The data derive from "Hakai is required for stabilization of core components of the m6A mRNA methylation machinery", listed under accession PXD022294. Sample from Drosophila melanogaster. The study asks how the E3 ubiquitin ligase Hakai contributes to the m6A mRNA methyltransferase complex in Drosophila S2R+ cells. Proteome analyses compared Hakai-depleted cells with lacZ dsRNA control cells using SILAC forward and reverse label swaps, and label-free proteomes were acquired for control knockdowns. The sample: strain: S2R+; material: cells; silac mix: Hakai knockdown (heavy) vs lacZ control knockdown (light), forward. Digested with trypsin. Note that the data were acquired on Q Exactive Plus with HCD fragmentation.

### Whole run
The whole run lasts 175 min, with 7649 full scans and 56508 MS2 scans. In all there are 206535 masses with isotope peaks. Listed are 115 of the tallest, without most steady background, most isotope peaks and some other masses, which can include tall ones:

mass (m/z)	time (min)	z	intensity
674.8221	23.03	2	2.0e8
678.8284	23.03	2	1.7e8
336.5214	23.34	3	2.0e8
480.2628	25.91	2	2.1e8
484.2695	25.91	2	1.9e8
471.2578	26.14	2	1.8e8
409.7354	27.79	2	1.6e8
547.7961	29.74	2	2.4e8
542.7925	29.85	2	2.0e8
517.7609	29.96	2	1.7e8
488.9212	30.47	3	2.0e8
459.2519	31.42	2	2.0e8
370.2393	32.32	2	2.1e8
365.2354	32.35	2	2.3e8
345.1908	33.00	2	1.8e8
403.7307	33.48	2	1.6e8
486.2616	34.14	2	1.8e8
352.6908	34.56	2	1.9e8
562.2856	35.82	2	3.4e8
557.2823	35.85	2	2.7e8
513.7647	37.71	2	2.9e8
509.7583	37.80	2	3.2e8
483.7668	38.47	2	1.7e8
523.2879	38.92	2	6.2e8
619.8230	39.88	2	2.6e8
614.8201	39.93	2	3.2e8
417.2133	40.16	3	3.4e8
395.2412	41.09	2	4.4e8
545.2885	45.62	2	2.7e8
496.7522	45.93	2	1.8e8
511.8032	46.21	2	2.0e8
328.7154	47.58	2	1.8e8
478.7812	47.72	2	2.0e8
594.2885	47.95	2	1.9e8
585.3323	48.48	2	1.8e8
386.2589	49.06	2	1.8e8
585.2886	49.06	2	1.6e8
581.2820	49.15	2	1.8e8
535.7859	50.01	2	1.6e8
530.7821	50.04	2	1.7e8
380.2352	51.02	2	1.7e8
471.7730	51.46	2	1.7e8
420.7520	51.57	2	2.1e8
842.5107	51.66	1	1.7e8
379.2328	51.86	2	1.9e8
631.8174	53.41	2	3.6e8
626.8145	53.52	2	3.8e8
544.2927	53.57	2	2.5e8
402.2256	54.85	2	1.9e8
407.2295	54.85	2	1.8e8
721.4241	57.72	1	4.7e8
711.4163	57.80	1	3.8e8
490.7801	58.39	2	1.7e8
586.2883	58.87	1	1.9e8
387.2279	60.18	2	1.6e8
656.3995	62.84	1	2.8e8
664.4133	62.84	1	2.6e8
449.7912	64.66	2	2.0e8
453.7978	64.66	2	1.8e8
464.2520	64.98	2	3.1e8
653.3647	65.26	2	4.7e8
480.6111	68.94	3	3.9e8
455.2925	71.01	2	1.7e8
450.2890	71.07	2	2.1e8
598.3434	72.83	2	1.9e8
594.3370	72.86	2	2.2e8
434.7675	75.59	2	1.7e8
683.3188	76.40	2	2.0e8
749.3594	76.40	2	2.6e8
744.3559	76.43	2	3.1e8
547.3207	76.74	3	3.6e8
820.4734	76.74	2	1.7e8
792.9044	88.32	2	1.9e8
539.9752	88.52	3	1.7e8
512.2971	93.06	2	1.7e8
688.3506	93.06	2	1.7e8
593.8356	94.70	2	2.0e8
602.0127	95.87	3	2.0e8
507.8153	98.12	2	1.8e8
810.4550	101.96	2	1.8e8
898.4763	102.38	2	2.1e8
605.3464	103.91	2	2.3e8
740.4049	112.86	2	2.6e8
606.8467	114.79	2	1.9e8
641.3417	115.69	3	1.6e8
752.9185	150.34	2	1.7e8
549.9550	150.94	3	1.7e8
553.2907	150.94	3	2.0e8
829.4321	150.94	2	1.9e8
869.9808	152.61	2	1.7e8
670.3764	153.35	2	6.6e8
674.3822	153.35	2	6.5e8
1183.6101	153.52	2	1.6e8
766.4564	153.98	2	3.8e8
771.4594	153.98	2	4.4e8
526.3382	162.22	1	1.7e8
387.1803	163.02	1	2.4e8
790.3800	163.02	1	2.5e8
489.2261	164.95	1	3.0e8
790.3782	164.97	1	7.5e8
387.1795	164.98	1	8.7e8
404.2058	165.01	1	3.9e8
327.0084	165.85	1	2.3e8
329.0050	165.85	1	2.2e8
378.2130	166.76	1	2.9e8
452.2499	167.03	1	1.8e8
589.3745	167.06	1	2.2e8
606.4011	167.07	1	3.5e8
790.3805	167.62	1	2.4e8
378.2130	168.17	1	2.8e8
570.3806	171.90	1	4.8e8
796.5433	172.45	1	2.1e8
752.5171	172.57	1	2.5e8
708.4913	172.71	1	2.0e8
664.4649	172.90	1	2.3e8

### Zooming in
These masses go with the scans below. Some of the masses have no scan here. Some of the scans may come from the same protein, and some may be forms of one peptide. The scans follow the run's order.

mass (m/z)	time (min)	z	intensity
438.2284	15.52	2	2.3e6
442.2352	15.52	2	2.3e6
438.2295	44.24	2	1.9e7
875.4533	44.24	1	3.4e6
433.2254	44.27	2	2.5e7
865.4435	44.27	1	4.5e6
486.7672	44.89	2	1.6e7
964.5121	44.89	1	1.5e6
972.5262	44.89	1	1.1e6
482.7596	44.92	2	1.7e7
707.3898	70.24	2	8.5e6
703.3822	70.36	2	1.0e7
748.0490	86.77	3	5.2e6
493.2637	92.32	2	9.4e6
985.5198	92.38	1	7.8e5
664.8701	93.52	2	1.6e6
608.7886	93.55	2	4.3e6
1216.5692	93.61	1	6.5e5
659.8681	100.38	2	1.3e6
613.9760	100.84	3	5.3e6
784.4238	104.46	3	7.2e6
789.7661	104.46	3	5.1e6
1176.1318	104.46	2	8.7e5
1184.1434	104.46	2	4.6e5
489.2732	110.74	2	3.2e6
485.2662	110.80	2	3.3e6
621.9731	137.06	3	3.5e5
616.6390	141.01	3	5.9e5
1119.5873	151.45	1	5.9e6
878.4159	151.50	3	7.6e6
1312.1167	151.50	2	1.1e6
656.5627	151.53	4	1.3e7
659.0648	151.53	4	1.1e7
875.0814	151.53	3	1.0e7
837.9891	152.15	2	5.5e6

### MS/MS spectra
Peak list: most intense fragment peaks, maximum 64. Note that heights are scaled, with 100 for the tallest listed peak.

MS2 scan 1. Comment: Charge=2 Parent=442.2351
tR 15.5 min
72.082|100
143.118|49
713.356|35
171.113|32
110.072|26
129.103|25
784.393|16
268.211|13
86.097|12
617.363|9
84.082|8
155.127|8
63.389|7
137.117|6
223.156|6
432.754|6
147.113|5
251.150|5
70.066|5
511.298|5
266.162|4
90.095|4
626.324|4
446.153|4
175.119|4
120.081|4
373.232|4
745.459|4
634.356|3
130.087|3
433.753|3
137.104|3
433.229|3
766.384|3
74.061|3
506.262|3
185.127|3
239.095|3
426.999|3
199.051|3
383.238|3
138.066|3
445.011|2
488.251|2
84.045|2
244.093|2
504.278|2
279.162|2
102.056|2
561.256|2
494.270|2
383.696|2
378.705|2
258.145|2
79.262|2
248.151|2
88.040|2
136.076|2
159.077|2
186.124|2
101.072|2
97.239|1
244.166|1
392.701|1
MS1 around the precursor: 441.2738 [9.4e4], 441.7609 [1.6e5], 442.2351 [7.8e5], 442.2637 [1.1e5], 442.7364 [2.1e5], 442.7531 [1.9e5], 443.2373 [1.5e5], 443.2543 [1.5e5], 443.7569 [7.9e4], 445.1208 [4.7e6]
Fragment annotation: 72.082 -> Imm-V; 143.118 -> a_2; 713.356 -> y_6; 171.113 -> b_2; 784.393 -> y_7; 268.211 -> y_2; 86.097 -> Imm-L/I; 155.127 -> y_1; 137.117 -> y_1-18; 511.298 -> y_4; 626.324 -> y_5; 446.153 -> int SDQD; 433.229 -> precursor-18^2+; 766.384 -> y_7-18; 383.238 -> y_3; 84.045 -> Imm-Q-17; 244.093 -> int DQ; 494.270 -> y_4-17; 383.696 -> y_7-18^2+; 258.145 -> b_3; 88.040 -> Imm-D; 159.077 -> int AS; 101.072 -> Imm-Q; 392.701 -> y_7^2+
Match: VASDQDLK[Label:13C(6)15N(2)]
How sure: 0.99

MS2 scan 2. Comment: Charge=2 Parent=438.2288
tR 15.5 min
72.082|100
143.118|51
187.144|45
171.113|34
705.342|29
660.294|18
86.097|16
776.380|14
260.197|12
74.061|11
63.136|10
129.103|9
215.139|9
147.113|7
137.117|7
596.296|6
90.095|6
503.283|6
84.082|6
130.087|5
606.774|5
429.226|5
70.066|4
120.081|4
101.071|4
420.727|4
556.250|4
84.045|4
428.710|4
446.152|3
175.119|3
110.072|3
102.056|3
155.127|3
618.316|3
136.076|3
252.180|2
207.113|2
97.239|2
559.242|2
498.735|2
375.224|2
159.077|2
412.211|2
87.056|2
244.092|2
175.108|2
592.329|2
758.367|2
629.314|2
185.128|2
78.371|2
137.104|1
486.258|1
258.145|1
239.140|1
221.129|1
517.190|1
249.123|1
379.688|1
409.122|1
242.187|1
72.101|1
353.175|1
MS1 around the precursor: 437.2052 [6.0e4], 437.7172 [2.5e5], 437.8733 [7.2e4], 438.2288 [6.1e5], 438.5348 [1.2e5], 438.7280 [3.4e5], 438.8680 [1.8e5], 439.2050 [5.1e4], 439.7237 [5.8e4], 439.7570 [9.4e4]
Compared with scan 1, the neutral mass is about 8.01 Da lighter. Shared peaks include scan 1's b_2 and b_3. Moved by the same mass: that scan's y_1 to 147.113, y_2 to 260.197, y_3 to 375.224, y_4 to 503.283, y_5 to 618.316.
Fragment annotation: 72.082 -> Imm-V; 143.118 -> a_2; 171.113 -> b_2; 705.342 -> y_6; 86.097 -> Imm-L/I; 776.380 -> y_7; 260.197 -> y_2; 129.103 -> y_1-18; 147.113 -> y_1; 503.283 -> y_4; 84.082 -> Imm-K-17; 130.087 -> y_1-17; 429.226 -> precursor-18^2+; 101.071 -> Imm-Q; 84.045 -> Imm-Q-17; 446.152 -> int SDQD; 618.316 -> y_5; 375.224 -> y_3; 159.077 -> int AS; 244.092 -> int DQ; 758.367 -> y_7-18; 486.258 -> y_4-17; 258.145 -> b_3; 379.688 -> y_7-18^2+; 242.187 -> y_2-18; 353.175 -> y_6^2+
Match: VASDQDLK
How sure: 0.99

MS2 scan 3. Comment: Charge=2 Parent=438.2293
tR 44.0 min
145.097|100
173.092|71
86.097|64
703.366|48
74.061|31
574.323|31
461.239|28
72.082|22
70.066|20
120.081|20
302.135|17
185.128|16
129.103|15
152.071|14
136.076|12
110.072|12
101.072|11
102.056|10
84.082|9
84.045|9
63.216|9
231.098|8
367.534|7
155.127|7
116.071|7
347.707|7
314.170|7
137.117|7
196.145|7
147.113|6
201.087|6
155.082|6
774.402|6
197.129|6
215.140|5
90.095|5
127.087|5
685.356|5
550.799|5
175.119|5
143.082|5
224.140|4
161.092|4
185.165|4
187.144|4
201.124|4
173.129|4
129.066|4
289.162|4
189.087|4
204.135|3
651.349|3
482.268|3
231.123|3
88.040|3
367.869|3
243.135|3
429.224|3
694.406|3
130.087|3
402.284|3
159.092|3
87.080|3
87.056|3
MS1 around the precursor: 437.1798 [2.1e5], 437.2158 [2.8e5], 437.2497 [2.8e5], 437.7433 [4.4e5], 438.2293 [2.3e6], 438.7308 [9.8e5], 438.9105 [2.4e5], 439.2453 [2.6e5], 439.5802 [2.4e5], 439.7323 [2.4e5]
Fragment annotation: 145.097 -> a_2; 173.092 -> b_2; 86.097 -> Imm-L/I; 703.366 -> y_5; 74.061 -> a_1; 574.323 -> y_4; 461.239 -> y_3; 120.081 -> Imm-F; 302.135 -> b_3; 185.128 -> y_1; 102.056 -> Imm-E; 84.045 -> Imm-E-18; 314.170 -> y_2; 201.087 -> int AE; 155.082 -> b_2-18; 774.402 -> y_6; 215.140 -> int EI-28; 685.356 -> y_5-18; 243.135 -> int EI; 429.224 -> precursor-18^2+
Match: TAEIFER[Label:13C(6)15N(4)]
How sure: 0.99

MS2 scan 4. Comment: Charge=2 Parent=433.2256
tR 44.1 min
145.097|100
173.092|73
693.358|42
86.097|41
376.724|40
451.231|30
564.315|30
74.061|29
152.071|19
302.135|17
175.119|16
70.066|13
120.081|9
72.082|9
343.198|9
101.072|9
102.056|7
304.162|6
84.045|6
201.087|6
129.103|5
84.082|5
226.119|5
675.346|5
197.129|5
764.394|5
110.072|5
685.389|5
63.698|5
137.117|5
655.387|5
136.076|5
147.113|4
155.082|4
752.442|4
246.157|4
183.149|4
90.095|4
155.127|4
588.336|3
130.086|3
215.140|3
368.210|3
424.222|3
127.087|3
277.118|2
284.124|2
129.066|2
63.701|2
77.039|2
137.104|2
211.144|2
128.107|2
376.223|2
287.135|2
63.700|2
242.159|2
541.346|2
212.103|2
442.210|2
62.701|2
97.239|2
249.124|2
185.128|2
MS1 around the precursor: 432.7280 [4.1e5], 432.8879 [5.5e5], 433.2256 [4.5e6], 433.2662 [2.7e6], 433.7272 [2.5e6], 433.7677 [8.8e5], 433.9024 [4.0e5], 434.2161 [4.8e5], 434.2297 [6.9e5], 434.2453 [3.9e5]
Relative to scan 3, this peptide measures about 10.01 Da lighter. The peaks in common include that scan's b_2 and b_3. Shifted by that mass: that scan's y_1 to 175.119, y_2 to 304.162, y_3 to 451.231, y_4 to 564.315, y_5 to 693.358.
Fragment annotation: 145.097 -> a_2; 173.092 -> b_2; 693.358 -> y_5; 86.097 -> Imm-L/I; 451.231 -> y_3; 564.315 -> y_4; 74.061 -> a_1; 302.135 -> b_3; 175.119 -> y_1; 120.081 -> Imm-F; 102.056 -> Imm-E; 304.162 -> y_2; 84.045 -> Imm-E-18; 201.087 -> int AE; 675.346 -> y_5-18; 764.394 -> y_6; 155.082 -> b_2-18; 424.222 -> precursor-18^2+; 277.118 -> int FE; 284.124 -> b_3-18; 287.135 -> y_2-17; 249.124 -> int FE-28
Match: TAEIFER
How sure: 0.99

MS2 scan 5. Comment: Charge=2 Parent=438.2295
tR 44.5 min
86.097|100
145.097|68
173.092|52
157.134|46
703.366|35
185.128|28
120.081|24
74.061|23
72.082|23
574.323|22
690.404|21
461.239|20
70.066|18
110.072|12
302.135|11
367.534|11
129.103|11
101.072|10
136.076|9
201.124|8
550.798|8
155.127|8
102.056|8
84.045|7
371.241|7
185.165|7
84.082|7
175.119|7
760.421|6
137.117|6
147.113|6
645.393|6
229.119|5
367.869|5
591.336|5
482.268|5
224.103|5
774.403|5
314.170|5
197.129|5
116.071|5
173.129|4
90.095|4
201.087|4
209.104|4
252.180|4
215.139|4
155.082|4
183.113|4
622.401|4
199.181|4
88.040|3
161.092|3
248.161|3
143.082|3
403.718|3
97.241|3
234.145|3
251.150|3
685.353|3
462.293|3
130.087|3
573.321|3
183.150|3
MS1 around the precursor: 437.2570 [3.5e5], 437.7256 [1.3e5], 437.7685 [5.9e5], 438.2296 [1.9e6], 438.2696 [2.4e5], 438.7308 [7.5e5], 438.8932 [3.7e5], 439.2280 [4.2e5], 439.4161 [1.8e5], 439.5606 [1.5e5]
Same precursor as scan 3 and at about the same time. Recurring here: that scan's b_2, b_3, y_1, y_2, y_3, y_4, y_5 and y_6.
Fragment annotation: 86.097 -> Imm-L/I; 145.097 -> a_2; 173.092 -> b_2; 703.366 -> y_5; 185.128 -> y_1; 120.081 -> Imm-F; 74.061 -> a_1; 574.323 -> y_4; 461.239 -> y_3; 302.135 -> b_3; 102.056 -> Imm-E; 84.045 -> Imm-E-18; 774.403 -> y_6; 314.170 -> y_2; 201.087 -> int AE; 155.082 -> b_2-18; 685.353 -> y_5-18
Match: TAEIFER[Label:13C(6)15N(4)]
How sure: 0.99

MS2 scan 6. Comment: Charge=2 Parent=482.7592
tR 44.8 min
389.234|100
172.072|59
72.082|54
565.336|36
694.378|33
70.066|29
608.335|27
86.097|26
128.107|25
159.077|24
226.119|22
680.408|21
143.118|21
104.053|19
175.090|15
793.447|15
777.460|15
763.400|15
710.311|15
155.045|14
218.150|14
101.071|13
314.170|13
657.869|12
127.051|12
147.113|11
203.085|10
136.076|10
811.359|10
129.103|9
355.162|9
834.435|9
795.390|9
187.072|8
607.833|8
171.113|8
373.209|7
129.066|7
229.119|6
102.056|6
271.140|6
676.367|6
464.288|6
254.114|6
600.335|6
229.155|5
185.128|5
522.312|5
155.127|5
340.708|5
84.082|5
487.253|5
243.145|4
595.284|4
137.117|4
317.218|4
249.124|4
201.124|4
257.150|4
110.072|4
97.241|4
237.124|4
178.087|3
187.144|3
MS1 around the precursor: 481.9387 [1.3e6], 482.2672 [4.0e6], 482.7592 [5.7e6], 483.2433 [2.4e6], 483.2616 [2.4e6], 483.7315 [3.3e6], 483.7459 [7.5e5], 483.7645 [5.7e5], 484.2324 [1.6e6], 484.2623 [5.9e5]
Fragment annotation: 172.072 -> b_2; 72.082 -> Imm-V; 565.336 -> y_5; 694.378 -> y_6; 793.447 -> y_7; 155.045 -> b_2-17; 218.150 -> y_2; 147.113 -> y_1; 129.103 -> y_1-18; 102.056 -> Imm-E; 271.140 -> b_3; 676.367 -> y_6-18; 464.288 -> y_4; 254.114 -> b_3-17; 84.082 -> Imm-K-17; 243.145 -> a_3; 317.218 -> y_3; 201.124 -> y_2-17
Match: GNVETFVAK
How sure: 0.99
Probably co-isolated: MAYINPEK [z=2] - 203.085 -> b_2; 373.209 -> y_3; 487.253 -> y_4; 600.335 -> y_5; 763.400 -> y_6; 834.435 -> y_7

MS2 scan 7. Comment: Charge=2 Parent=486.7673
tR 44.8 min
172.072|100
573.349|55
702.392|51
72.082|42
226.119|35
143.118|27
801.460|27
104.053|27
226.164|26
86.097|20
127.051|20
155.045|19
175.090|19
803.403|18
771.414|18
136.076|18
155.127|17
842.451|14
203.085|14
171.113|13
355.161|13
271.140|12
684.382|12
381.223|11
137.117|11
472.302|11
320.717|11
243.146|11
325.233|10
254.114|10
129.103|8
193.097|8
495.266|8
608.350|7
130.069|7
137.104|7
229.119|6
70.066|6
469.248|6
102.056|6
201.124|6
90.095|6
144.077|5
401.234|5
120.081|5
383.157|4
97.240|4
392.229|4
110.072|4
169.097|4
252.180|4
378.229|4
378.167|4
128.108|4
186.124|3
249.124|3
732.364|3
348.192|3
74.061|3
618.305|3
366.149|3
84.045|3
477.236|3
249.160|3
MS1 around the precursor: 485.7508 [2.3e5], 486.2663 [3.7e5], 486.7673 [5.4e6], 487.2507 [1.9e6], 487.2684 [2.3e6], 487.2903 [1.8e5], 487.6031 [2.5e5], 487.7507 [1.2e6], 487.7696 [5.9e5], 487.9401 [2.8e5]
Compared with scan 6, this peptide measures about 8.02 Da heavier. Recurring here: scan 6's b_2 and b_3. Shifted by that mass: scan 6's y_1 to 155.127, y_2 to 226.164, y_3 to 325.233, y_4 to 472.302, y_5 to 573.349.
Fragment annotation: 172.072 -> b_2; 573.349 -> y_5; 702.392 -> y_6; 72.082 -> Imm-V; 143.118 -> int VA-28; 801.460 -> y_7; 226.164 -> y_2; 155.045 -> b_2-17; 155.127 -> y_1; 171.113 -> int VA; 271.140 -> b_3; 684.382 -> y_6-18; 137.117 -> y_1-18; 472.302 -> y_4; 243.146 -> a_3; 325.233 -> y_3; 254.114 -> b_3-17; 229.119 -> int VE; 102.056 -> Imm-E; 201.124 -> int VE-28; 144.077 -> a_2; 401.234 -> y_7^2+; 120.081 -> Imm-F; 383.157 -> b_4-17; 392.229 -> y_7-18^2+; 378.167 -> int ETF; 249.124 -> int TF; 348.192 -> int TFV; 74.061 -> Imm-T; 84.045 -> Imm-E-18; 477.236 -> int VETF
Match: GNVETFVAK[Label:13C(6)15N(2)]
How sure: 0.99

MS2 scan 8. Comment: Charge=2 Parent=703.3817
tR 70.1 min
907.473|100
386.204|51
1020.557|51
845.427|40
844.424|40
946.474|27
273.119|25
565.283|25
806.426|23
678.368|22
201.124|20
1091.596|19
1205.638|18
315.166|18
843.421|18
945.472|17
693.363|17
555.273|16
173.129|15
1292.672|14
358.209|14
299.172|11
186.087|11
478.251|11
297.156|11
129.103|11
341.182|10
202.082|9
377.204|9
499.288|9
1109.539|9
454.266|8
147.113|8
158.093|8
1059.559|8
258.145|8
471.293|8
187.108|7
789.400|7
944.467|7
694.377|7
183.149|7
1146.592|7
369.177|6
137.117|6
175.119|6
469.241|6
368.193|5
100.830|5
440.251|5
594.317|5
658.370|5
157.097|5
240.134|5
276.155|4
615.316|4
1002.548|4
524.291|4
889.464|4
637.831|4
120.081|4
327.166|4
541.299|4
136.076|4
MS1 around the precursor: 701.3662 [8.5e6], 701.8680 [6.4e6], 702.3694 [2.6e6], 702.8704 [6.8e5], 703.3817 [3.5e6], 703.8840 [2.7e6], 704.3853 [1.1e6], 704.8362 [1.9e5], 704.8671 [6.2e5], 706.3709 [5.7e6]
Fragment annotation: 907.473 -> y_8; 386.204 -> b_4; 1020.557 -> y_9; 273.119 -> int SNA; 565.283 -> y_5; 806.426 -> y_7; 678.368 -> y_6; 201.124 -> b_2; 1091.596 -> y_10; 1205.638 -> y_11; 315.166 -> b_3; 173.129 -> a_2; 1292.672 -> y_12; 358.209 -> a_4; 299.172 -> int NAL; 186.087 -> int NA; 478.251 -> y_4; 297.156 -> b_3-18; 129.103 -> y_1-18; 202.082 -> int SN; 377.204 -> y_3; 499.288 -> b_5; 147.113 -> y_1; 158.093 -> int NA-28; 258.145 -> y_2-18; 471.293 -> a_5; 789.400 -> y_7-17; 694.377 -> precursor-18^2+; 369.177 -> b_4-17; 368.193 -> b_4-18; 594.317 -> y_11-18^2+; 276.155 -> y_2; 1002.548 -> y_9-18; 889.464 -> y_8-18; 637.831 -> y_12-18^2+
Match: ISNALTQLSTTEK
How sure: 0.99

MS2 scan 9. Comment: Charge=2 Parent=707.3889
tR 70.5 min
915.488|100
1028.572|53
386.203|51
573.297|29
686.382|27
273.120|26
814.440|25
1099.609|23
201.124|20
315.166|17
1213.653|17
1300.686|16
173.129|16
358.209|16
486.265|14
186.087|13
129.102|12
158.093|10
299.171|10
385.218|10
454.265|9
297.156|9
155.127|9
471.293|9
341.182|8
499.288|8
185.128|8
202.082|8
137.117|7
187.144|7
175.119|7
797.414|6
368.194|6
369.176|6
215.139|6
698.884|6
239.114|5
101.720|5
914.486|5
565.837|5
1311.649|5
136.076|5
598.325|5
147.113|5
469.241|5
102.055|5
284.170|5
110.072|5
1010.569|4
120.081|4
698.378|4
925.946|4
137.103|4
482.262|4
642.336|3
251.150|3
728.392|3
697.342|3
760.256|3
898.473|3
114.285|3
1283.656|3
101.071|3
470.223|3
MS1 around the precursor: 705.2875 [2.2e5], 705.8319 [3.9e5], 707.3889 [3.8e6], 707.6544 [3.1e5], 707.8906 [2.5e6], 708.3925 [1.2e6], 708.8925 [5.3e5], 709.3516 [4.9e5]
Relative to scan 8, this peptide measures about 8.01 Da heavier. Recurring here: that scan's b_2, b_3, b_4 and b_5. Moved by the same mass: that scan's y_1 to 155.127, y_2 to 284.170, y_3 to 385.218, y_4 to 486.265, y_5 to 573.297.
Fragment annotation: 915.488 -> y_8; 1028.572 -> y_9; 386.203 -> b_4; 573.297 -> y_5; 686.382 -> y_6; 273.120 -> int SNA; 814.440 -> y_7; 1099.609 -> y_10; 201.124 -> b_2; 315.166 -> b_3; 1213.653 -> y_11; 1300.686 -> y_12; 173.129 -> a_2; 358.209 -> a_4; 486.265 -> y_4; 186.087 -> int NA; 158.093 -> int NA-28; 299.171 -> int NAL; 385.218 -> y_3; 297.156 -> b_3-18; 155.127 -> y_1; 471.293 -> a_5; 499.288 -> b_5; 185.128 -> int AL; 202.082 -> int SN; 137.117 -> y_1-18; 187.144 -> int LT-28; 797.414 -> y_7-17; 368.194 -> b_4-18; 369.176 -> b_4-17; 215.139 -> int LT; 698.884 -> precursor-18^2+ isotope; 598.325 -> y_11-18^2+; 469.241 -> y_4-17; 102.055 -> Imm-E; 284.170 -> y_2; 1010.569 -> y_9-18; 698.378 -> precursor-18^2+; 482.262 -> b_5-17; 642.336 -> y_12-17^2+; 728.392 -> b_7; 1283.656 -> y_12-17; 101.071 -> Imm-Q
Match: ISNALTQLSTTEK[Label:13C(6)15N(2)]
How sure: 0.99

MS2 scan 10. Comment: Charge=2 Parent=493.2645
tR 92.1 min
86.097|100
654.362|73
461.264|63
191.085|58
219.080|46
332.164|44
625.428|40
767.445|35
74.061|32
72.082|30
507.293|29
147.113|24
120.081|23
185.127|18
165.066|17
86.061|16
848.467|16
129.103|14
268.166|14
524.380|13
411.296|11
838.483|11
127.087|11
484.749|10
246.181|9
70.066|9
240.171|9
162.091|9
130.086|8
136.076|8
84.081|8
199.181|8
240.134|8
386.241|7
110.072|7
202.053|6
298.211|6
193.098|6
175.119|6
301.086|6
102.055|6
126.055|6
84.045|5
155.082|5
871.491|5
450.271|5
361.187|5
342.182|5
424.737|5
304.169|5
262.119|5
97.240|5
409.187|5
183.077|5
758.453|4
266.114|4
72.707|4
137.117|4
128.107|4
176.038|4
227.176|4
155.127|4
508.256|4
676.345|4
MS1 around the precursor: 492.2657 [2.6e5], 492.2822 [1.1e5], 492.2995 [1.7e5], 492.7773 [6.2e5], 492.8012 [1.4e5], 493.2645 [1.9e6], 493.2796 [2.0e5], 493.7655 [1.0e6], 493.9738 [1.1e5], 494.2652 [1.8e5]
Fragment annotation: 86.097 -> Imm-L/I; 654.362 -> y_6; 461.264 -> precursor-64^2+; 191.085 -> a_2; 219.080 -> b_2; 332.164 -> b_3; 767.445 -> y_7; 72.082 -> Imm-V; 507.293 -> y_5; 147.113 -> y_1; 120.081 -> Imm-F; 185.127 -> int AI; 129.103 -> y_1-18; 268.166 -> b_3-64; 838.483 -> y_8; 484.749 -> precursor-17^2+; 246.181 -> y_2; 130.086 -> y_1-17; 84.081 -> Imm-K-17; 155.082 -> b_2-64; 450.271 -> y_4; 361.187 -> int GGFV; 304.169 -> a_3; 262.119 -> int FGG; 409.187 -> int FGGF; 676.345 -> b_7-64
Match: M[Oxidation]AIFGGFVK
How sure: 0.99

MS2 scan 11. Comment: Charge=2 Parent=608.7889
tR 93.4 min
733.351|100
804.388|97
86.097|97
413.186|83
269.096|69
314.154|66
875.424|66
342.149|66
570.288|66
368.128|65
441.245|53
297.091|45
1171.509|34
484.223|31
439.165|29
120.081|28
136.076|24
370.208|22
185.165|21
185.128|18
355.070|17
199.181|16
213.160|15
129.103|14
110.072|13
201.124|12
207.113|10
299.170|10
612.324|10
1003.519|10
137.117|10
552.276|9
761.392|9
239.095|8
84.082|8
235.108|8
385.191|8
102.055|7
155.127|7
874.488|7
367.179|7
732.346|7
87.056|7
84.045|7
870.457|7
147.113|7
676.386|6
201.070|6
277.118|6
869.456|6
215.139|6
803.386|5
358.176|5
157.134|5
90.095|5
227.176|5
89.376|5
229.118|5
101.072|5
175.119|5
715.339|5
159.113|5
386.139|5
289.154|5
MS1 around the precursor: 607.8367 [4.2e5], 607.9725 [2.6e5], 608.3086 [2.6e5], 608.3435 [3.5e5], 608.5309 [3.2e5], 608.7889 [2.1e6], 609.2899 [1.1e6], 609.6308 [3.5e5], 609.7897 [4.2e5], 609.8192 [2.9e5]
Fragment annotation: 733.351 -> y_6; 804.388 -> y_7; 86.097 -> Imm-L/I; 413.186 -> b_3; 314.154 -> a_2; 875.424 -> y_8; 342.149 -> b_2; 570.288 -> y_5; 441.245 -> y_4; 484.223 -> b_4; 136.076 -> Imm-Y; 370.208 -> y_3; 185.128 -> y_1; 207.113 -> int AY-28; 299.170 -> y_2; 552.276 -> y_5-18; 235.108 -> int AY; 385.191 -> a_3; 102.055 -> Imm-E; 367.179 -> y_6^2+; 87.056 -> Imm-N; 84.045 -> Imm-E-18; 201.070 -> a_1; 358.176 -> y_6-18^2+; 715.339 -> y_6-18
Match: C[Nethylmaleimide]LAAYEAANR[Label:13C(6)15N(4)]
How sure: 0.99

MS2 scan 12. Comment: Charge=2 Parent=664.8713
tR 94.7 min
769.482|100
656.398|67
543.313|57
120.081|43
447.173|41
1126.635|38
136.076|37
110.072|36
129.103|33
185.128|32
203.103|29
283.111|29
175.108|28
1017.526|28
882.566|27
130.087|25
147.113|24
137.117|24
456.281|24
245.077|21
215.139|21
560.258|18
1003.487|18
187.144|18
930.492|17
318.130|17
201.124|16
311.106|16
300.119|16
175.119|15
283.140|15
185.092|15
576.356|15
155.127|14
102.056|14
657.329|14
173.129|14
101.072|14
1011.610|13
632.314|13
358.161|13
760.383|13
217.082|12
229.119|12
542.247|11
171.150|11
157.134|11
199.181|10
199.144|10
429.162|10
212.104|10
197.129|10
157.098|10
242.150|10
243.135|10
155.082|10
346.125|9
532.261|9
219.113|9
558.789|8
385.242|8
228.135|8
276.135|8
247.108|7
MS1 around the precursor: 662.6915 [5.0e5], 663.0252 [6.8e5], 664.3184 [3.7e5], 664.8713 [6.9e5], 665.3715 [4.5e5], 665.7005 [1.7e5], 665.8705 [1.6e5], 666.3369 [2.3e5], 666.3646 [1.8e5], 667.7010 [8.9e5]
Fragment annotation: 769.482 -> y_7; 656.398 -> y_6; 543.313 -> y_5; 447.173 -> b_4; 1126.635 -> y_10; 185.128 -> y_1; 203.103 -> b_2; 175.108 -> a_2; 882.566 -> y_8; 456.281 -> y_4; 245.077 -> int DE; 215.139 -> int EI-28; 560.258 -> b_5; 318.130 -> b_3; 201.124 -> int LS; 300.119 -> b_3-18; 185.092 -> b_2-18; 102.056 -> Imm-E; 173.129 -> int LS-28; 1011.610 -> y_9; 358.161 -> int DEI; 217.082 -> int TD; 542.247 -> b_5-18; 429.162 -> b_4-18; 243.135 -> int EI; 346.125 -> int TDE; 532.261 -> a_5; 385.242 -> y_3
Match: TTDEILLSATVR[Label:13C(6)15N(4)]
How sure: 0.99

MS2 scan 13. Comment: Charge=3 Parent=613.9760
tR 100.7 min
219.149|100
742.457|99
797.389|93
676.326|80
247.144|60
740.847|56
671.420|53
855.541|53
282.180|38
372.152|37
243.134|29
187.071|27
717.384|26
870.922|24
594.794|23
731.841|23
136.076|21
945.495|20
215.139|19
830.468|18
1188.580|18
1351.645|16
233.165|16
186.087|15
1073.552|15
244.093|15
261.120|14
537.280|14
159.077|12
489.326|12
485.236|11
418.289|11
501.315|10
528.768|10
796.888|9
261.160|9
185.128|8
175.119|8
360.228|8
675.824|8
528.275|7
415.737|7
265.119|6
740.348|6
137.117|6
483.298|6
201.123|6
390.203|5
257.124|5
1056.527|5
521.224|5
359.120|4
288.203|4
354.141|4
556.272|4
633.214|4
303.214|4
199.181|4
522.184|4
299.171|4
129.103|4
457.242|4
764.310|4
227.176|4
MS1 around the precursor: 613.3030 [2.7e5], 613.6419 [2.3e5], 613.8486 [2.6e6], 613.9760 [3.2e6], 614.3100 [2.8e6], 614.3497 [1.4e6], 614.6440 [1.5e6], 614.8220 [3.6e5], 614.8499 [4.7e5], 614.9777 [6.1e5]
Fragment annotation: 219.149 -> a_2; 797.389 -> y_12^2+; 676.326 -> y_10^2+; 247.144 -> b_2; 740.847 -> y_11^2+; 282.180 -> y_2; 243.134 -> int LE; 717.384 -> y_5; 870.922 -> y_13^2+; 594.794 -> y_9^2+; 731.841 -> y_11-18^2+; 136.076 -> Imm-Y; 945.495 -> y_7; 215.139 -> int LE-28; 830.468 -> y_6; 1188.580 -> y_9; 1351.645 -> y_10; 233.165 -> int FL-28; 1073.552 -> y_8; 244.093 -> int DQ; 537.280 -> y_8^2+; 489.326 -> y_4; 418.289 -> y_3; 528.768 -> y_8-17^2+; 261.160 -> int FL; 185.128 -> y_1; 360.228 -> b_3; 528.275 -> y_8-18^2+; 415.737 -> y_6^2+; 390.203 -> int FLE; 1056.527 -> y_8-17; 521.224 -> int LEYD; 359.120 -> int DQD; 522.184 -> int YDQD
Match: VFLEYDQDLC[Nethylmaleimide]AK[Label:13C(6)15N(2)]PR[Label:13C(6)15N(4)]
How sure: 0.99

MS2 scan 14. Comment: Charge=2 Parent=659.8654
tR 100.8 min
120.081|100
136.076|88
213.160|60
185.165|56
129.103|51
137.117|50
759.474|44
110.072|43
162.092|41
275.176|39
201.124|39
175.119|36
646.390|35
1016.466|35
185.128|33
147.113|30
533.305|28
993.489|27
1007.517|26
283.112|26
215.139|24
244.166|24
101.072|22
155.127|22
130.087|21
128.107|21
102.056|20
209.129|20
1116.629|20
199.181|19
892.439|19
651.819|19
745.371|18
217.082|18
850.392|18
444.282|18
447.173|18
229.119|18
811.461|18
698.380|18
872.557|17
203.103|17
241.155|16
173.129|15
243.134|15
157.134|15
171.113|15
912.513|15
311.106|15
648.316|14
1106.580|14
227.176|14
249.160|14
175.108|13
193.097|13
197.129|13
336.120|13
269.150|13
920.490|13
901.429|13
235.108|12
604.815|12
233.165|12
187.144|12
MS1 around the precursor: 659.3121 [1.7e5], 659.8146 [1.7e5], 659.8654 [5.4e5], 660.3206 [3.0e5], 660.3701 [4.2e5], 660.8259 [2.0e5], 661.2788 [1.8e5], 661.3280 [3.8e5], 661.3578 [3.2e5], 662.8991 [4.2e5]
Relative to scan 12, this peptide measures about 10.01 Da lighter. The peaks in common include that scan's b_2 and b_4. Moved by the same mass: scan 12's y_1 to 175.119, y_5 to 533.305, y_6 to 646.390, y_7 to 759.474, y_8 to 872.557.
Fragment annotation: 759.474 -> y_7; 175.119 -> y_1; 646.390 -> y_6; 533.305 -> y_5; 102.056 -> Imm-E; 1116.629 -> y_10; 447.173 -> b_4; 872.557 -> y_8; 203.103 -> b_2; 175.108 -> a_2
Match: TTDEILLSATVR
How sure: 0.90

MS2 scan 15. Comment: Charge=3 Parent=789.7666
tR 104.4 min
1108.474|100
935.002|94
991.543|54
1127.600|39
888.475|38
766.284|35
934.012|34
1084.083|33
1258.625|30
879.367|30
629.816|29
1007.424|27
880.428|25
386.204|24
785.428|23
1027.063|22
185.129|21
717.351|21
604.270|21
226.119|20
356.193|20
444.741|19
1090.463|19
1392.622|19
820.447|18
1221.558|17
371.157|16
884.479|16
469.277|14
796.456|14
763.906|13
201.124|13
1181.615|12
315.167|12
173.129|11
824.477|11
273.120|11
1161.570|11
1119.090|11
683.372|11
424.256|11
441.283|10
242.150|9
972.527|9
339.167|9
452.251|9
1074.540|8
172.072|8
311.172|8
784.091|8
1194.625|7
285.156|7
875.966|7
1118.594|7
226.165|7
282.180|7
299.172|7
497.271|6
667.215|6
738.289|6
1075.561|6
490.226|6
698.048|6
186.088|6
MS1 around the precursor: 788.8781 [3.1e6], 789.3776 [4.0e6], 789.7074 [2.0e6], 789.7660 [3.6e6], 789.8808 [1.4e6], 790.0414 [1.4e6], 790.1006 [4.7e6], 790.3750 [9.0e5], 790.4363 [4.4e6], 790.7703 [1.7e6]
Against scan 9, this peptide measures about 953.51 Da heavier. Recurring here: that scan's b_2, b_3 and b_4.
Fragment annotation: 935.002 -> y_17^2+; 991.543 -> y_18^2+; 1127.600 -> y_21^2+; 1084.083 -> y_20^2+; 386.204 -> b_4; 1027.063 -> y_19^2+; 820.447 -> y_15^2+; 884.479 -> y_16^2+; 763.906 -> y_14^2+; 201.124 -> b_2; 315.167 -> b_3; 173.129 -> a_2; 273.120 -> int SNA; 1119.090 -> y_21-17^2+; 972.527 -> y_9; 784.091 -> precursor-17^3+; 875.966 -> y_16-17^2+; 1118.594 -> y_21-18^2+; 226.165 -> y_2; 299.172 -> int NAL; 1075.561 -> y_20-17^2+
Match: ISNALTQLSTTEK[Label:13C(6)15N(2)]GNVETFVAK[Label:13C(6)15N(2)]
How sure: 0.90

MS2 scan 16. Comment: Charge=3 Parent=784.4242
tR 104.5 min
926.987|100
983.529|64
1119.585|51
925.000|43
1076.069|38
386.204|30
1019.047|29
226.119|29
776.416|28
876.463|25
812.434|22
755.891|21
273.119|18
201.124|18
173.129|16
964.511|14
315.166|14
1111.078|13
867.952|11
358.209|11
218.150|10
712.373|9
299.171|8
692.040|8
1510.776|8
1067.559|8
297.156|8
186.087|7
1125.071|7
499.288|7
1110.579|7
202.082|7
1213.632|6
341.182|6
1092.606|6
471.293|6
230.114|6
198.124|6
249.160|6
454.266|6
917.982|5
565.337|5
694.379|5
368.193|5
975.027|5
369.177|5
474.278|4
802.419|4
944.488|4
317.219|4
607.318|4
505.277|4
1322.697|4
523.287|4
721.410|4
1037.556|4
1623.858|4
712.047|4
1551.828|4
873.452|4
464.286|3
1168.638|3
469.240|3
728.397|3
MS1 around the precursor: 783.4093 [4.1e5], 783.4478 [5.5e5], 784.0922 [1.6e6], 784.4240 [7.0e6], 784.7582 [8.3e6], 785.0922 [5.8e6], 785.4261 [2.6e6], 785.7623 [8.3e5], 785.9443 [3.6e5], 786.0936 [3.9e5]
Compared with scan 15, this peptide measures about 16.03 Da lighter. Recurring here: scan 15's b_2, b_3 and b_4. Moved by the same mass, divided by the ion's charge: scan 15's y_14^2+ to 755.891, y_15^2+ to 812.434, y_16^2+ to 876.463, y_17^2+ to 926.987, y_18^2+ to 983.529.
Fragment annotation: 926.987 -> y_17^2+; 983.529 -> y_18^2+; 1119.585 -> y_21^2+; 1076.069 -> y_20^2+; 386.204 -> b_4; 1019.047 -> y_19^2+; 776.416 -> y_7-17; 876.463 -> y_16^2+; 812.434 -> y_15^2+; 755.891 -> y_14^2+; 273.119 -> int SNA; 201.124 -> b_2; 173.129 -> a_2; 964.511 -> y_9; 315.166 -> b_3; 1111.078 -> y_21-17^2+; 867.952 -> y_16-17^2+; 358.209 -> a_4; 218.150 -> y_2; 712.373 -> y_13^2+; 299.171 -> int NAL; 1510.776 -> y_14; 1067.559 -> b_20^2+; 297.156 -> b_3-18; 186.087 -> int NA; 499.288 -> b_5; 1110.579 -> y_21-18^2+; 202.082 -> int SN; 1092.606 -> y_10; 471.293 -> a_5; 230.114 -> int TQ; 917.982 -> y_17-18^2+; 565.337 -> y_5; 694.379 -> y_6; 368.193 -> b_4-18; 369.177 -> b_4-17; 944.488 -> b_18^2+; 317.219 -> y_3; 1322.697 -> y_12; 1623.858 -> y_15; 464.286 -> y_4; 728.397 -> b_7
Match: ISNALTQLSTTEKGNVETFVAK
How sure: 0.99

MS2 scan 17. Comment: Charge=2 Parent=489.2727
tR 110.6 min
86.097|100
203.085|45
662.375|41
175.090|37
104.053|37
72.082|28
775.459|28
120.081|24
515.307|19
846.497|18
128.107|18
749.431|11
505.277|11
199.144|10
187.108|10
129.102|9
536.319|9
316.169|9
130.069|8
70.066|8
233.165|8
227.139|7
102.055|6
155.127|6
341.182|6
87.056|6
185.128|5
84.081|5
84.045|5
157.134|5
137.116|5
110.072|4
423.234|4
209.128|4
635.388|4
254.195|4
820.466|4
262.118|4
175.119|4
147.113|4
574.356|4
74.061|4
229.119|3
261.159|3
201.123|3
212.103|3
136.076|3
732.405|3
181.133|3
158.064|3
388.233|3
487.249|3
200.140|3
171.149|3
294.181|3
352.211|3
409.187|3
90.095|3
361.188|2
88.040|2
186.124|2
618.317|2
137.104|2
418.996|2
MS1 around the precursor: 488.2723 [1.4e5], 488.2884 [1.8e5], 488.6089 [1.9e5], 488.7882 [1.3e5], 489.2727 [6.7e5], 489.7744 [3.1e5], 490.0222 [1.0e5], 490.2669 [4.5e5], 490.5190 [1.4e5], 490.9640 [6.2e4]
Fragment annotation: 86.097 -> Imm-L/I; 203.085 -> b_2; 662.375 -> y_6; 175.090 -> a_2; 104.053 -> Imm-M; 72.082 -> Imm-V; 775.459 -> y_7; 120.081 -> Imm-F; 515.307 -> y_5; 846.497 -> y_8; 316.169 -> b_3; 233.165 -> int IF-28; 155.127 -> y_1; 185.128 -> int AI; 157.134 -> int AI-28; 137.116 -> y_1-18; 254.195 -> y_2; 262.118 -> int FGG; 261.159 -> int IF; 388.233 -> y_7^2+; 409.187 -> int FGGF; 361.188 -> int GGFV
Match: MAIFGGFVK[Label:13C(6)15N(2)]
How sure: 0.99

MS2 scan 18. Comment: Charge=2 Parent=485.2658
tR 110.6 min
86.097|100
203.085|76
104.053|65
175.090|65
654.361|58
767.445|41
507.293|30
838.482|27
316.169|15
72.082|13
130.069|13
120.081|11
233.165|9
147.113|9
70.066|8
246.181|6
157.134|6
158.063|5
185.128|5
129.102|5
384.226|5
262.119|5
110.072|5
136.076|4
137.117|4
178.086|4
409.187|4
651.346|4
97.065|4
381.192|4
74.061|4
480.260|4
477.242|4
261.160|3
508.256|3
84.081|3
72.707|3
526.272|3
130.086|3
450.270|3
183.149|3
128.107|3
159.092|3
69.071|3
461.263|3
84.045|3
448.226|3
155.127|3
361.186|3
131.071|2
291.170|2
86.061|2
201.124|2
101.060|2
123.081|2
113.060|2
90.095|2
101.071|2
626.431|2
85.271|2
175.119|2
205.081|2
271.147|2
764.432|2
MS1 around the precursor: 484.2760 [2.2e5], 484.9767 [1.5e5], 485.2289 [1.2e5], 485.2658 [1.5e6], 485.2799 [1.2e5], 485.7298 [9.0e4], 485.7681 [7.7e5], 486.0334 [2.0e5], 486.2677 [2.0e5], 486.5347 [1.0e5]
Compared with scan 17, the neutral mass is about 8.01 Da lighter. Shared peaks include that scan's b_2 and b_3. Moved by the same mass: scan 17's y_1 to 147.113, y_2 to 246.181, y_5 to 507.293, y_6 to 654.361, y_7 to 767.445.
Fragment annotation: 86.097 -> Imm-L/I; 203.085 -> b_2; 104.053 -> Imm-M; 175.090 -> a_2; 654.361 -> y_6; 767.445 -> y_7; 507.293 -> y_5; 838.482 -> y_8; 316.169 -> b_3; 72.082 -> Imm-V; 120.081 -> Imm-F; 233.165 -> int IF-28; 147.113 -> y_1; 246.181 -> y_2; 157.134 -> int AI-28; 185.128 -> int AI; 129.102 -> y_1-18; 384.226 -> y_7^2+; 262.119 -> int FGG; 409.187 -> int FGGF; 261.160 -> int IF; 84.081 -> Imm-K-17; 130.086 -> y_1-17; 450.270 -> y_4; 361.186 -> int GGFV
Match: MAIFGGFVK
How sure: 0.99

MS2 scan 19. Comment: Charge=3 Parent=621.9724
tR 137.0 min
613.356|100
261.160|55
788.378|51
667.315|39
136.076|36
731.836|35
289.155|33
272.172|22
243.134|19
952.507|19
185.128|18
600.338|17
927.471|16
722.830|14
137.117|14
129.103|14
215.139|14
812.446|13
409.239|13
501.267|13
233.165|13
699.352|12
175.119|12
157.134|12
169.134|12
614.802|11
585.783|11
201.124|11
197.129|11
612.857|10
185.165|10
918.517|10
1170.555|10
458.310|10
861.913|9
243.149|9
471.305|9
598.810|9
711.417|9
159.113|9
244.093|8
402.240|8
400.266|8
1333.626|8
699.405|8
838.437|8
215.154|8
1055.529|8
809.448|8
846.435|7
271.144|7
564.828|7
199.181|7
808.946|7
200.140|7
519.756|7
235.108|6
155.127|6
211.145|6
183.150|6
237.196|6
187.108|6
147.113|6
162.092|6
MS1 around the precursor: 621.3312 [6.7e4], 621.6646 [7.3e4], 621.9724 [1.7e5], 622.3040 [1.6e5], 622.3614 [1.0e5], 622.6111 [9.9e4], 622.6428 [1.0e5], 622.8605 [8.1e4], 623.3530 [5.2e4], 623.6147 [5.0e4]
Fragment annotation: 261.160 -> a_2; 788.378 -> y_12^2+; 667.315 -> y_10^2+; 136.076 -> Imm-Y; 731.836 -> y_11^2+; 289.155 -> b_2; 272.172 -> y_2; 243.134 -> int LE; 927.471 -> y_7; 722.830 -> y_11-18^2+; 215.139 -> int LE-28; 812.446 -> y_6; 175.119 -> y_1; 585.783 -> y_9^2+; 1170.555 -> y_9; 861.913 -> y_13^2+; 471.305 -> y_4; 244.093 -> int DQ; 402.240 -> b_3; 400.266 -> y_3; 1333.626 -> y_10; 1055.529 -> y_8; 271.144 -> b_2-18; 200.140 -> int AK; 519.756 -> y_8-17^2+
Match: [Acetyl]-VFLEYDQDLC[Nethylmaleimide]AKPR
How sure: 0.75

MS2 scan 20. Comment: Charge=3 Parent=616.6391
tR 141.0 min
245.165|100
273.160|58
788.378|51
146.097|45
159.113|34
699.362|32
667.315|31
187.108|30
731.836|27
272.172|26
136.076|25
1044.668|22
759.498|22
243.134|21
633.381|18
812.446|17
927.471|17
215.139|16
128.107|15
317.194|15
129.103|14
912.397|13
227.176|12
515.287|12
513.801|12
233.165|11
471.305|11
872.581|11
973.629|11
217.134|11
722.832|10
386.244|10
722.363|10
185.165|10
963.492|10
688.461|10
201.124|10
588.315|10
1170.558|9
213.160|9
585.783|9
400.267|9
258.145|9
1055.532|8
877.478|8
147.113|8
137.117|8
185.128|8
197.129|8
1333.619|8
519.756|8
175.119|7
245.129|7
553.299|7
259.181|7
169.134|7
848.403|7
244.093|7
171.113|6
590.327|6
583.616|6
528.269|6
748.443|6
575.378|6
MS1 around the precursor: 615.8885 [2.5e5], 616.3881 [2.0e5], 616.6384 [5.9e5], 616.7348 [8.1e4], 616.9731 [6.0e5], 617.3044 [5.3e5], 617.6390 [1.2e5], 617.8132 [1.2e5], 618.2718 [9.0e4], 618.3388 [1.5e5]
Fragment annotation: 245.165 -> a_2; 273.160 -> b_2; 788.378 -> y_12^2+; 699.362 -> y_5; 667.315 -> y_10^2+; 731.836 -> y_11^2+; 272.172 -> y_2; 136.076 -> Imm-Y; 243.134 -> int LE; 812.446 -> y_6; 927.471 -> y_7; 215.139 -> int LE-28; 515.287 -> b_4; 471.305 -> y_4; 722.832 -> y_11-18^2+; 386.244 -> b_3; 1170.558 -> y_9; 585.783 -> y_9^2+; 400.267 -> y_3; 1055.532 -> y_8; 1333.619 -> y_10; 519.756 -> y_8-17^2+; 175.119 -> y_1; 244.093 -> int DQ; 528.269 -> y_8^2+
Match: [Delta:H(2)C(2)]-VFLEYDQDLC[Nethylmaleimide]AKPR
How sure: 0.75

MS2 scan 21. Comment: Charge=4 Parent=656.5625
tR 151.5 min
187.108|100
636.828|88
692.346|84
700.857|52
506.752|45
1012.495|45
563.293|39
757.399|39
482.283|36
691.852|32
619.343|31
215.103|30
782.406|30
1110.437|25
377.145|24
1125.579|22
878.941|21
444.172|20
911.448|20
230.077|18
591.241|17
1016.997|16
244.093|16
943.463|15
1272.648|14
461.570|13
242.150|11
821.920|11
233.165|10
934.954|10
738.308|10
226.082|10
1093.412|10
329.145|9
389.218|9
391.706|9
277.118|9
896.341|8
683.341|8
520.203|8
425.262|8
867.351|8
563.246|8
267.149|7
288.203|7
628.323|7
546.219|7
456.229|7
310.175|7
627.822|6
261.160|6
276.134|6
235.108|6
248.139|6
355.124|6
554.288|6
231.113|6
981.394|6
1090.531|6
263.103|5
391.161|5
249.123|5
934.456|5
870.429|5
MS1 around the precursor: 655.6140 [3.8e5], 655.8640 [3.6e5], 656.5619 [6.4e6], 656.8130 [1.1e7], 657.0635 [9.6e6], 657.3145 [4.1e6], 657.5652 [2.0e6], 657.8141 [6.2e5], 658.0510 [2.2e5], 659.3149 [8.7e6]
Fragment annotation: 187.108 -> a_2; 636.828 -> y_10^2+; 692.346 -> y_11-17^2+; 700.857 -> y_11^2+; 506.752 -> y_8^2+; 1012.495 -> y_8; 563.293 -> y_9^2+; 757.399 -> y_12^2+; 482.283 -> y_4; 691.852 -> y_11-18^2+; 619.343 -> y_5; 215.103 -> b_2; 782.406 -> y_6; 1110.437 -> b_9; 377.145 -> int NDF; 1125.579 -> y_9; 878.941 -> y_14^2+; 444.172 -> b_4; 911.448 -> y_7; 230.077 -> int ND; 591.241 -> b_5; 1016.997 -> y_16^2+; 244.093 -> int EN; 943.463 -> y_15^2+; 1272.648 -> y_10; 242.150 -> int LQ; 821.920 -> y_13^2+; 233.165 -> int FL-28; 934.954 -> y_15-17^2+; 738.308 -> b_6; 226.082 -> int EN-18; 1093.412 -> b_9-17; 329.145 -> b_3; 389.218 -> int LQF; 391.706 -> y_6^2+; 277.118 -> int FE; 520.203 -> int FENE; 425.262 -> y_3; 867.351 -> b_7; 563.246 -> a_5; 288.203 -> y_2; 628.323 -> y_10-18^2+ isotope; 456.229 -> y_7^2+; 310.175 -> y_5^2+; 627.822 -> y_10-18^2+; 261.160 -> int FL; 276.134 -> int QF; 235.108 -> int DF-28; 248.139 -> int QF-28; 554.288 -> y_9-18^2+; 981.394 -> b_8; 1090.531 -> y_17^2+; 263.103 -> int DF; 391.161 -> int FEN; 249.123 -> int FE-28; 934.456 -> y_15-18^2+; 870.429 -> y_14-17^2+
Match: DVNDFFENELQFLTEYHGHLR
How sure: 0.99

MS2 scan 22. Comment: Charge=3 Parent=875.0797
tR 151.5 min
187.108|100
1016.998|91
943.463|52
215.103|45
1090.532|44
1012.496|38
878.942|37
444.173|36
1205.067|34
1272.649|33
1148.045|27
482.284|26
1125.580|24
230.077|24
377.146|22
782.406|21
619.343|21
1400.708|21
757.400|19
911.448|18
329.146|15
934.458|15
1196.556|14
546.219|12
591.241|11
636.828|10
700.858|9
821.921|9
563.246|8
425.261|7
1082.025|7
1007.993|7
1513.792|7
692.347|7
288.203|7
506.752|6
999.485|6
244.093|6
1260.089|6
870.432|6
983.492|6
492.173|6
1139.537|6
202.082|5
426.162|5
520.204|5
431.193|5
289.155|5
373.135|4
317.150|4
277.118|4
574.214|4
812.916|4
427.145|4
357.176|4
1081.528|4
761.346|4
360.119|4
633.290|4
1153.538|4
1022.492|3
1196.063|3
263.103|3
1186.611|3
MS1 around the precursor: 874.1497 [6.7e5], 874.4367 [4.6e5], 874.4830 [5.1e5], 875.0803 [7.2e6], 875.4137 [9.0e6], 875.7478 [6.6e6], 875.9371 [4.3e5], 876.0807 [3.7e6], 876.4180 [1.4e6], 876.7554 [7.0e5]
The same neutral mass as scan 21, in a different charge state and at about the same time. Shared peaks include that scan's y_10^2+, y_11^2+, y_12^2+, y_13^2+, y_14^2+, y_15^2+, y_16^2+ and y_17^2+.
Fragment annotation: 187.108 -> a_2; 1016.998 -> y_16^2+; 943.463 -> y_15^2+; 215.103 -> b_2; 1090.532 -> y_17^2+; 1012.496 -> y_8; 878.942 -> y_14^2+; 444.173 -> b_4; 1205.067 -> y_19^2+; 1272.649 -> y_10; 1148.045 -> y_18^2+; 482.284 -> y_4; 1125.580 -> y_9; 230.077 -> int ND; 377.146 -> int NDF; 782.406 -> y_6; 619.343 -> y_5; 1400.708 -> y_11; 757.400 -> y_12^2+; 911.448 -> y_7; 329.146 -> b_3; 934.458 -> y_15-18^2+; 1196.556 -> y_19-17^2+; 591.241 -> b_5; 636.828 -> y_10^2+; 700.858 -> y_11^2+; 821.921 -> y_13^2+; 563.246 -> a_5; 425.261 -> y_3; 1082.025 -> y_17-17^2+; 1007.993 -> y_16-18^2+; 1513.792 -> y_12; 692.347 -> y_11-17^2+; 288.203 -> y_2; 506.752 -> y_8^2+; 244.093 -> int EN; 870.432 -> y_14-17^2+; 1139.537 -> y_18-17^2+; 202.082 -> int ND-28; 426.162 -> b_4-18; 520.204 -> int FENE; 373.135 -> int ENE; 277.118 -> int FE; 574.214 -> b_5-17; 812.916 -> y_13-18^2+; 427.145 -> b_4-17; 357.176 -> int NEL; 1081.528 -> y_17-18^2+; 1196.063 -> y_19-18^2+; 263.103 -> int DF
Match: DVNDFFENELQFLTEYHGHLR
How sure: 0.99

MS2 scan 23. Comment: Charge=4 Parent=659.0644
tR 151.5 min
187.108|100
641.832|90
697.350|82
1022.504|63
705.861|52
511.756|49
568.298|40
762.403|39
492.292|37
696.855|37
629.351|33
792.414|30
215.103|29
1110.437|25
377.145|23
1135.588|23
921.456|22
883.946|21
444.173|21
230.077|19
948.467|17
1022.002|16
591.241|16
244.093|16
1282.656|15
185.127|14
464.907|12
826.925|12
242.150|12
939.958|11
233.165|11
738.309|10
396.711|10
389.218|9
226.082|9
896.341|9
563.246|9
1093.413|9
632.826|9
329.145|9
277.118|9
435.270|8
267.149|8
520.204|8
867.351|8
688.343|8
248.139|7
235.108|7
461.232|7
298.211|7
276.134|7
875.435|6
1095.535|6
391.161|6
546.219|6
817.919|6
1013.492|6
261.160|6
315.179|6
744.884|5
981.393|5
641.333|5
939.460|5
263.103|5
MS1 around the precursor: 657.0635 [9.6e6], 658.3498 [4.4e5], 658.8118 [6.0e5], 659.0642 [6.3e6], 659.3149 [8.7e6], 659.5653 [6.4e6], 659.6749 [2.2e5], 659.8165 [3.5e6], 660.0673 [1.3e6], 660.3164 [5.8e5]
Against scan 21, the neutral mass is about 10.01 Da heavier. Recurring here: scan 21's b_2, b_3, b_4, b_5, b_6, b_7, b_8 and b_9. Moved by the same mass, divided by the ion's charge: that scan's y_2 to 298.211, y_3 to 435.270, y_4 to 492.292, y_5 to 629.351, y_5^2+ to 315.179.
Fragment annotation: 187.108 -> a_2; 641.832 -> y_10^2+; 697.350 -> y_11-17^2+; 1022.504 -> y_8; 705.861 -> y_11^2+; 511.756 -> y_8^2+; 568.298 -> y_9^2+; 762.403 -> y_12^2+; 492.292 -> y_4; 696.855 -> y_11-18^2+; 629.351 -> y_5; 792.414 -> y_6; 215.103 -> b_2; 1110.437 -> b_9; 377.145 -> int NDF; 1135.588 -> y_9; 921.456 -> y_7; 883.946 -> y_14^2+; 444.173 -> b_4; 230.077 -> int ND; 948.467 -> y_15^2+; 1022.002 -> y_16^2+; 591.241 -> b_5; 244.093 -> int EN; 1282.656 -> y_10; 185.127 -> y_1; 826.925 -> y_13^2+; 242.150 -> int LQ; 939.958 -> y_15-17^2+; 233.165 -> int FL-28; 738.309 -> b_6; 396.711 -> y_6^2+; 389.218 -> int LQF; 226.082 -> int EN-18; 563.246 -> a_5; 1093.413 -> b_9-17; 632.826 -> y_10-18^2+; 329.145 -> b_3; 277.118 -> int FE; 435.270 -> y_3; 520.204 -> int FENE; 867.351 -> b_7; 248.139 -> int QF-28; 235.108 -> int DF-28; 461.232 -> y_7^2+; 298.211 -> y_2; 276.134 -> int QF; 875.435 -> y_14-17^2+; 1095.535 -> y_17^2+; 391.161 -> int FEN; 817.919 -> y_13-18^2+; 1013.492 -> y_16-17^2+; 261.160 -> int FL; 315.179 -> y_5^2+; 981.393 -> b_8; 939.460 -> y_15-18^2+; 263.103 -> int DF
Match: DVNDFFENELQFLTEYHGHLR[Label:13C(6)15N(4)]
How sure: 0.99

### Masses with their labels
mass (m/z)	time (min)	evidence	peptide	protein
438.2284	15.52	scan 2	VASDQDLK	Snx6
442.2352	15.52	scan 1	VASDQDLK[Label:13C(6)15N(2)]	Snx6
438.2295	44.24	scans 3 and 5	TAEIFER[Label:13C(6)15N(4)]	Snx6
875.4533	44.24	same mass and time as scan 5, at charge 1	TAEIFER[Label:13C(6)15N(4)]	Snx6
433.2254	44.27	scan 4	TAEIFER	Snx6
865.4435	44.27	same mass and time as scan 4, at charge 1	TAEIFER	Snx6
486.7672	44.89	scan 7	GNVETFVAK[Label:13C(6)15N(2)]	Snx6
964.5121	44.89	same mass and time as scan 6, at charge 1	GNVETFVAK	Snx6
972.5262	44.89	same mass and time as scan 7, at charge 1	GNVETFVAK[Label:13C(6)15N(2)]	Snx6
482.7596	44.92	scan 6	GNVETFVAK	Snx6
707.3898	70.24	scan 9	ISNALTQLSTTEK[Label:13C(6)15N(2)]	Snx6
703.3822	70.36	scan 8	ISNALTQLSTTEK	Snx6
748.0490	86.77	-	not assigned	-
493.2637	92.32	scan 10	M[Oxidation]AIFGGFVK	Snx6
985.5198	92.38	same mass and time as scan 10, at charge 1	M[Oxidation]AIFGGFVK	Snx6
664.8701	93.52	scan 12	TTDEILLSATVR[Label:13C(6)15N(4)]	Snx6
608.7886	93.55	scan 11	C[Nethylmaleimide]LAAYEAANR[Label:13C(6)15N(4)]	Snx6
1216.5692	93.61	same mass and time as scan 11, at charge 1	C[Nethylmaleimide]LAAYEAANR[Label:13C(6)15N(4)]	Snx6
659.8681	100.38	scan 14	TTDEILLSATVR	Snx6
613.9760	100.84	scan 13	VFLEYDQDLC[Nethylmaleimide]AK[Label:13C(6)15N(2)]PR[Label:13C(6)15N(4)]	Snx6
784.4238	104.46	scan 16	ISNALTQLSTTEKGNVETFVAK	Snx6
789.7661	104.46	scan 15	ISNALTQLSTTEK[Label:13C(6)15N(2)]GNVETFVAK[Label:13C(6)15N(2)]	Snx6
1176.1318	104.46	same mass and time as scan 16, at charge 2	ISNALTQLSTTEKGNVETFVAK	Snx6
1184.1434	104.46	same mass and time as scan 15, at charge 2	ISNALTQLSTTEK[Label:13C(6)15N(2)]GNVETFVAK[Label:13C(6)15N(2)]	Snx6
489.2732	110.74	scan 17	MAIFGGFVK[Label:13C(6)15N(2)]	Snx6
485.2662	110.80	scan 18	MAIFGGFVK	Snx6
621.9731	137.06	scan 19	[Acetyl]-VFLEYDQDLC[Nethylmaleimide]AKPR (uncertain)	Snx6, if the peptide is right
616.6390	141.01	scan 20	[Delta:H(2)C(2)]-VFLEYDQDLC[Nethylmaleimide]AKPR (uncertain)	Snx6, if the peptide is right
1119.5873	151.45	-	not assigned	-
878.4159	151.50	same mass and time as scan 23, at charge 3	DVNDFFENELQFLTEYHGHLR[Label:13C(6)15N(4)]	Snx6
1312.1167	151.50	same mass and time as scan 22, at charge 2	DVNDFFENELQFLTEYHGHLR	Snx6
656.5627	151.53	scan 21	DVNDFFENELQFLTEYHGHLR	Snx6
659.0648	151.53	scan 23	DVNDFFENELQFLTEYHGHLR[Label:13C(6)15N(4)]	Snx6
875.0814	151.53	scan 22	DVNDFFENELQFLTEYHGHLR	Snx6
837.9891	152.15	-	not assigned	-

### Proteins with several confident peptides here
- Scans 1, 2, 3, 4, 5, 6, 7, 8, 9, 10, 11, 12, 13, 14, 15, 16, 17, 18, 21, 22 and 23: 10 peptides of Sorting nexin 6, isoform B (Snx6, M9NDI3). These scans cover residues 207-220, 223-231, 236-268, 291-319, 327-334 and 359-368 of its 455 residues. Scans 19 and 20 may belong here too.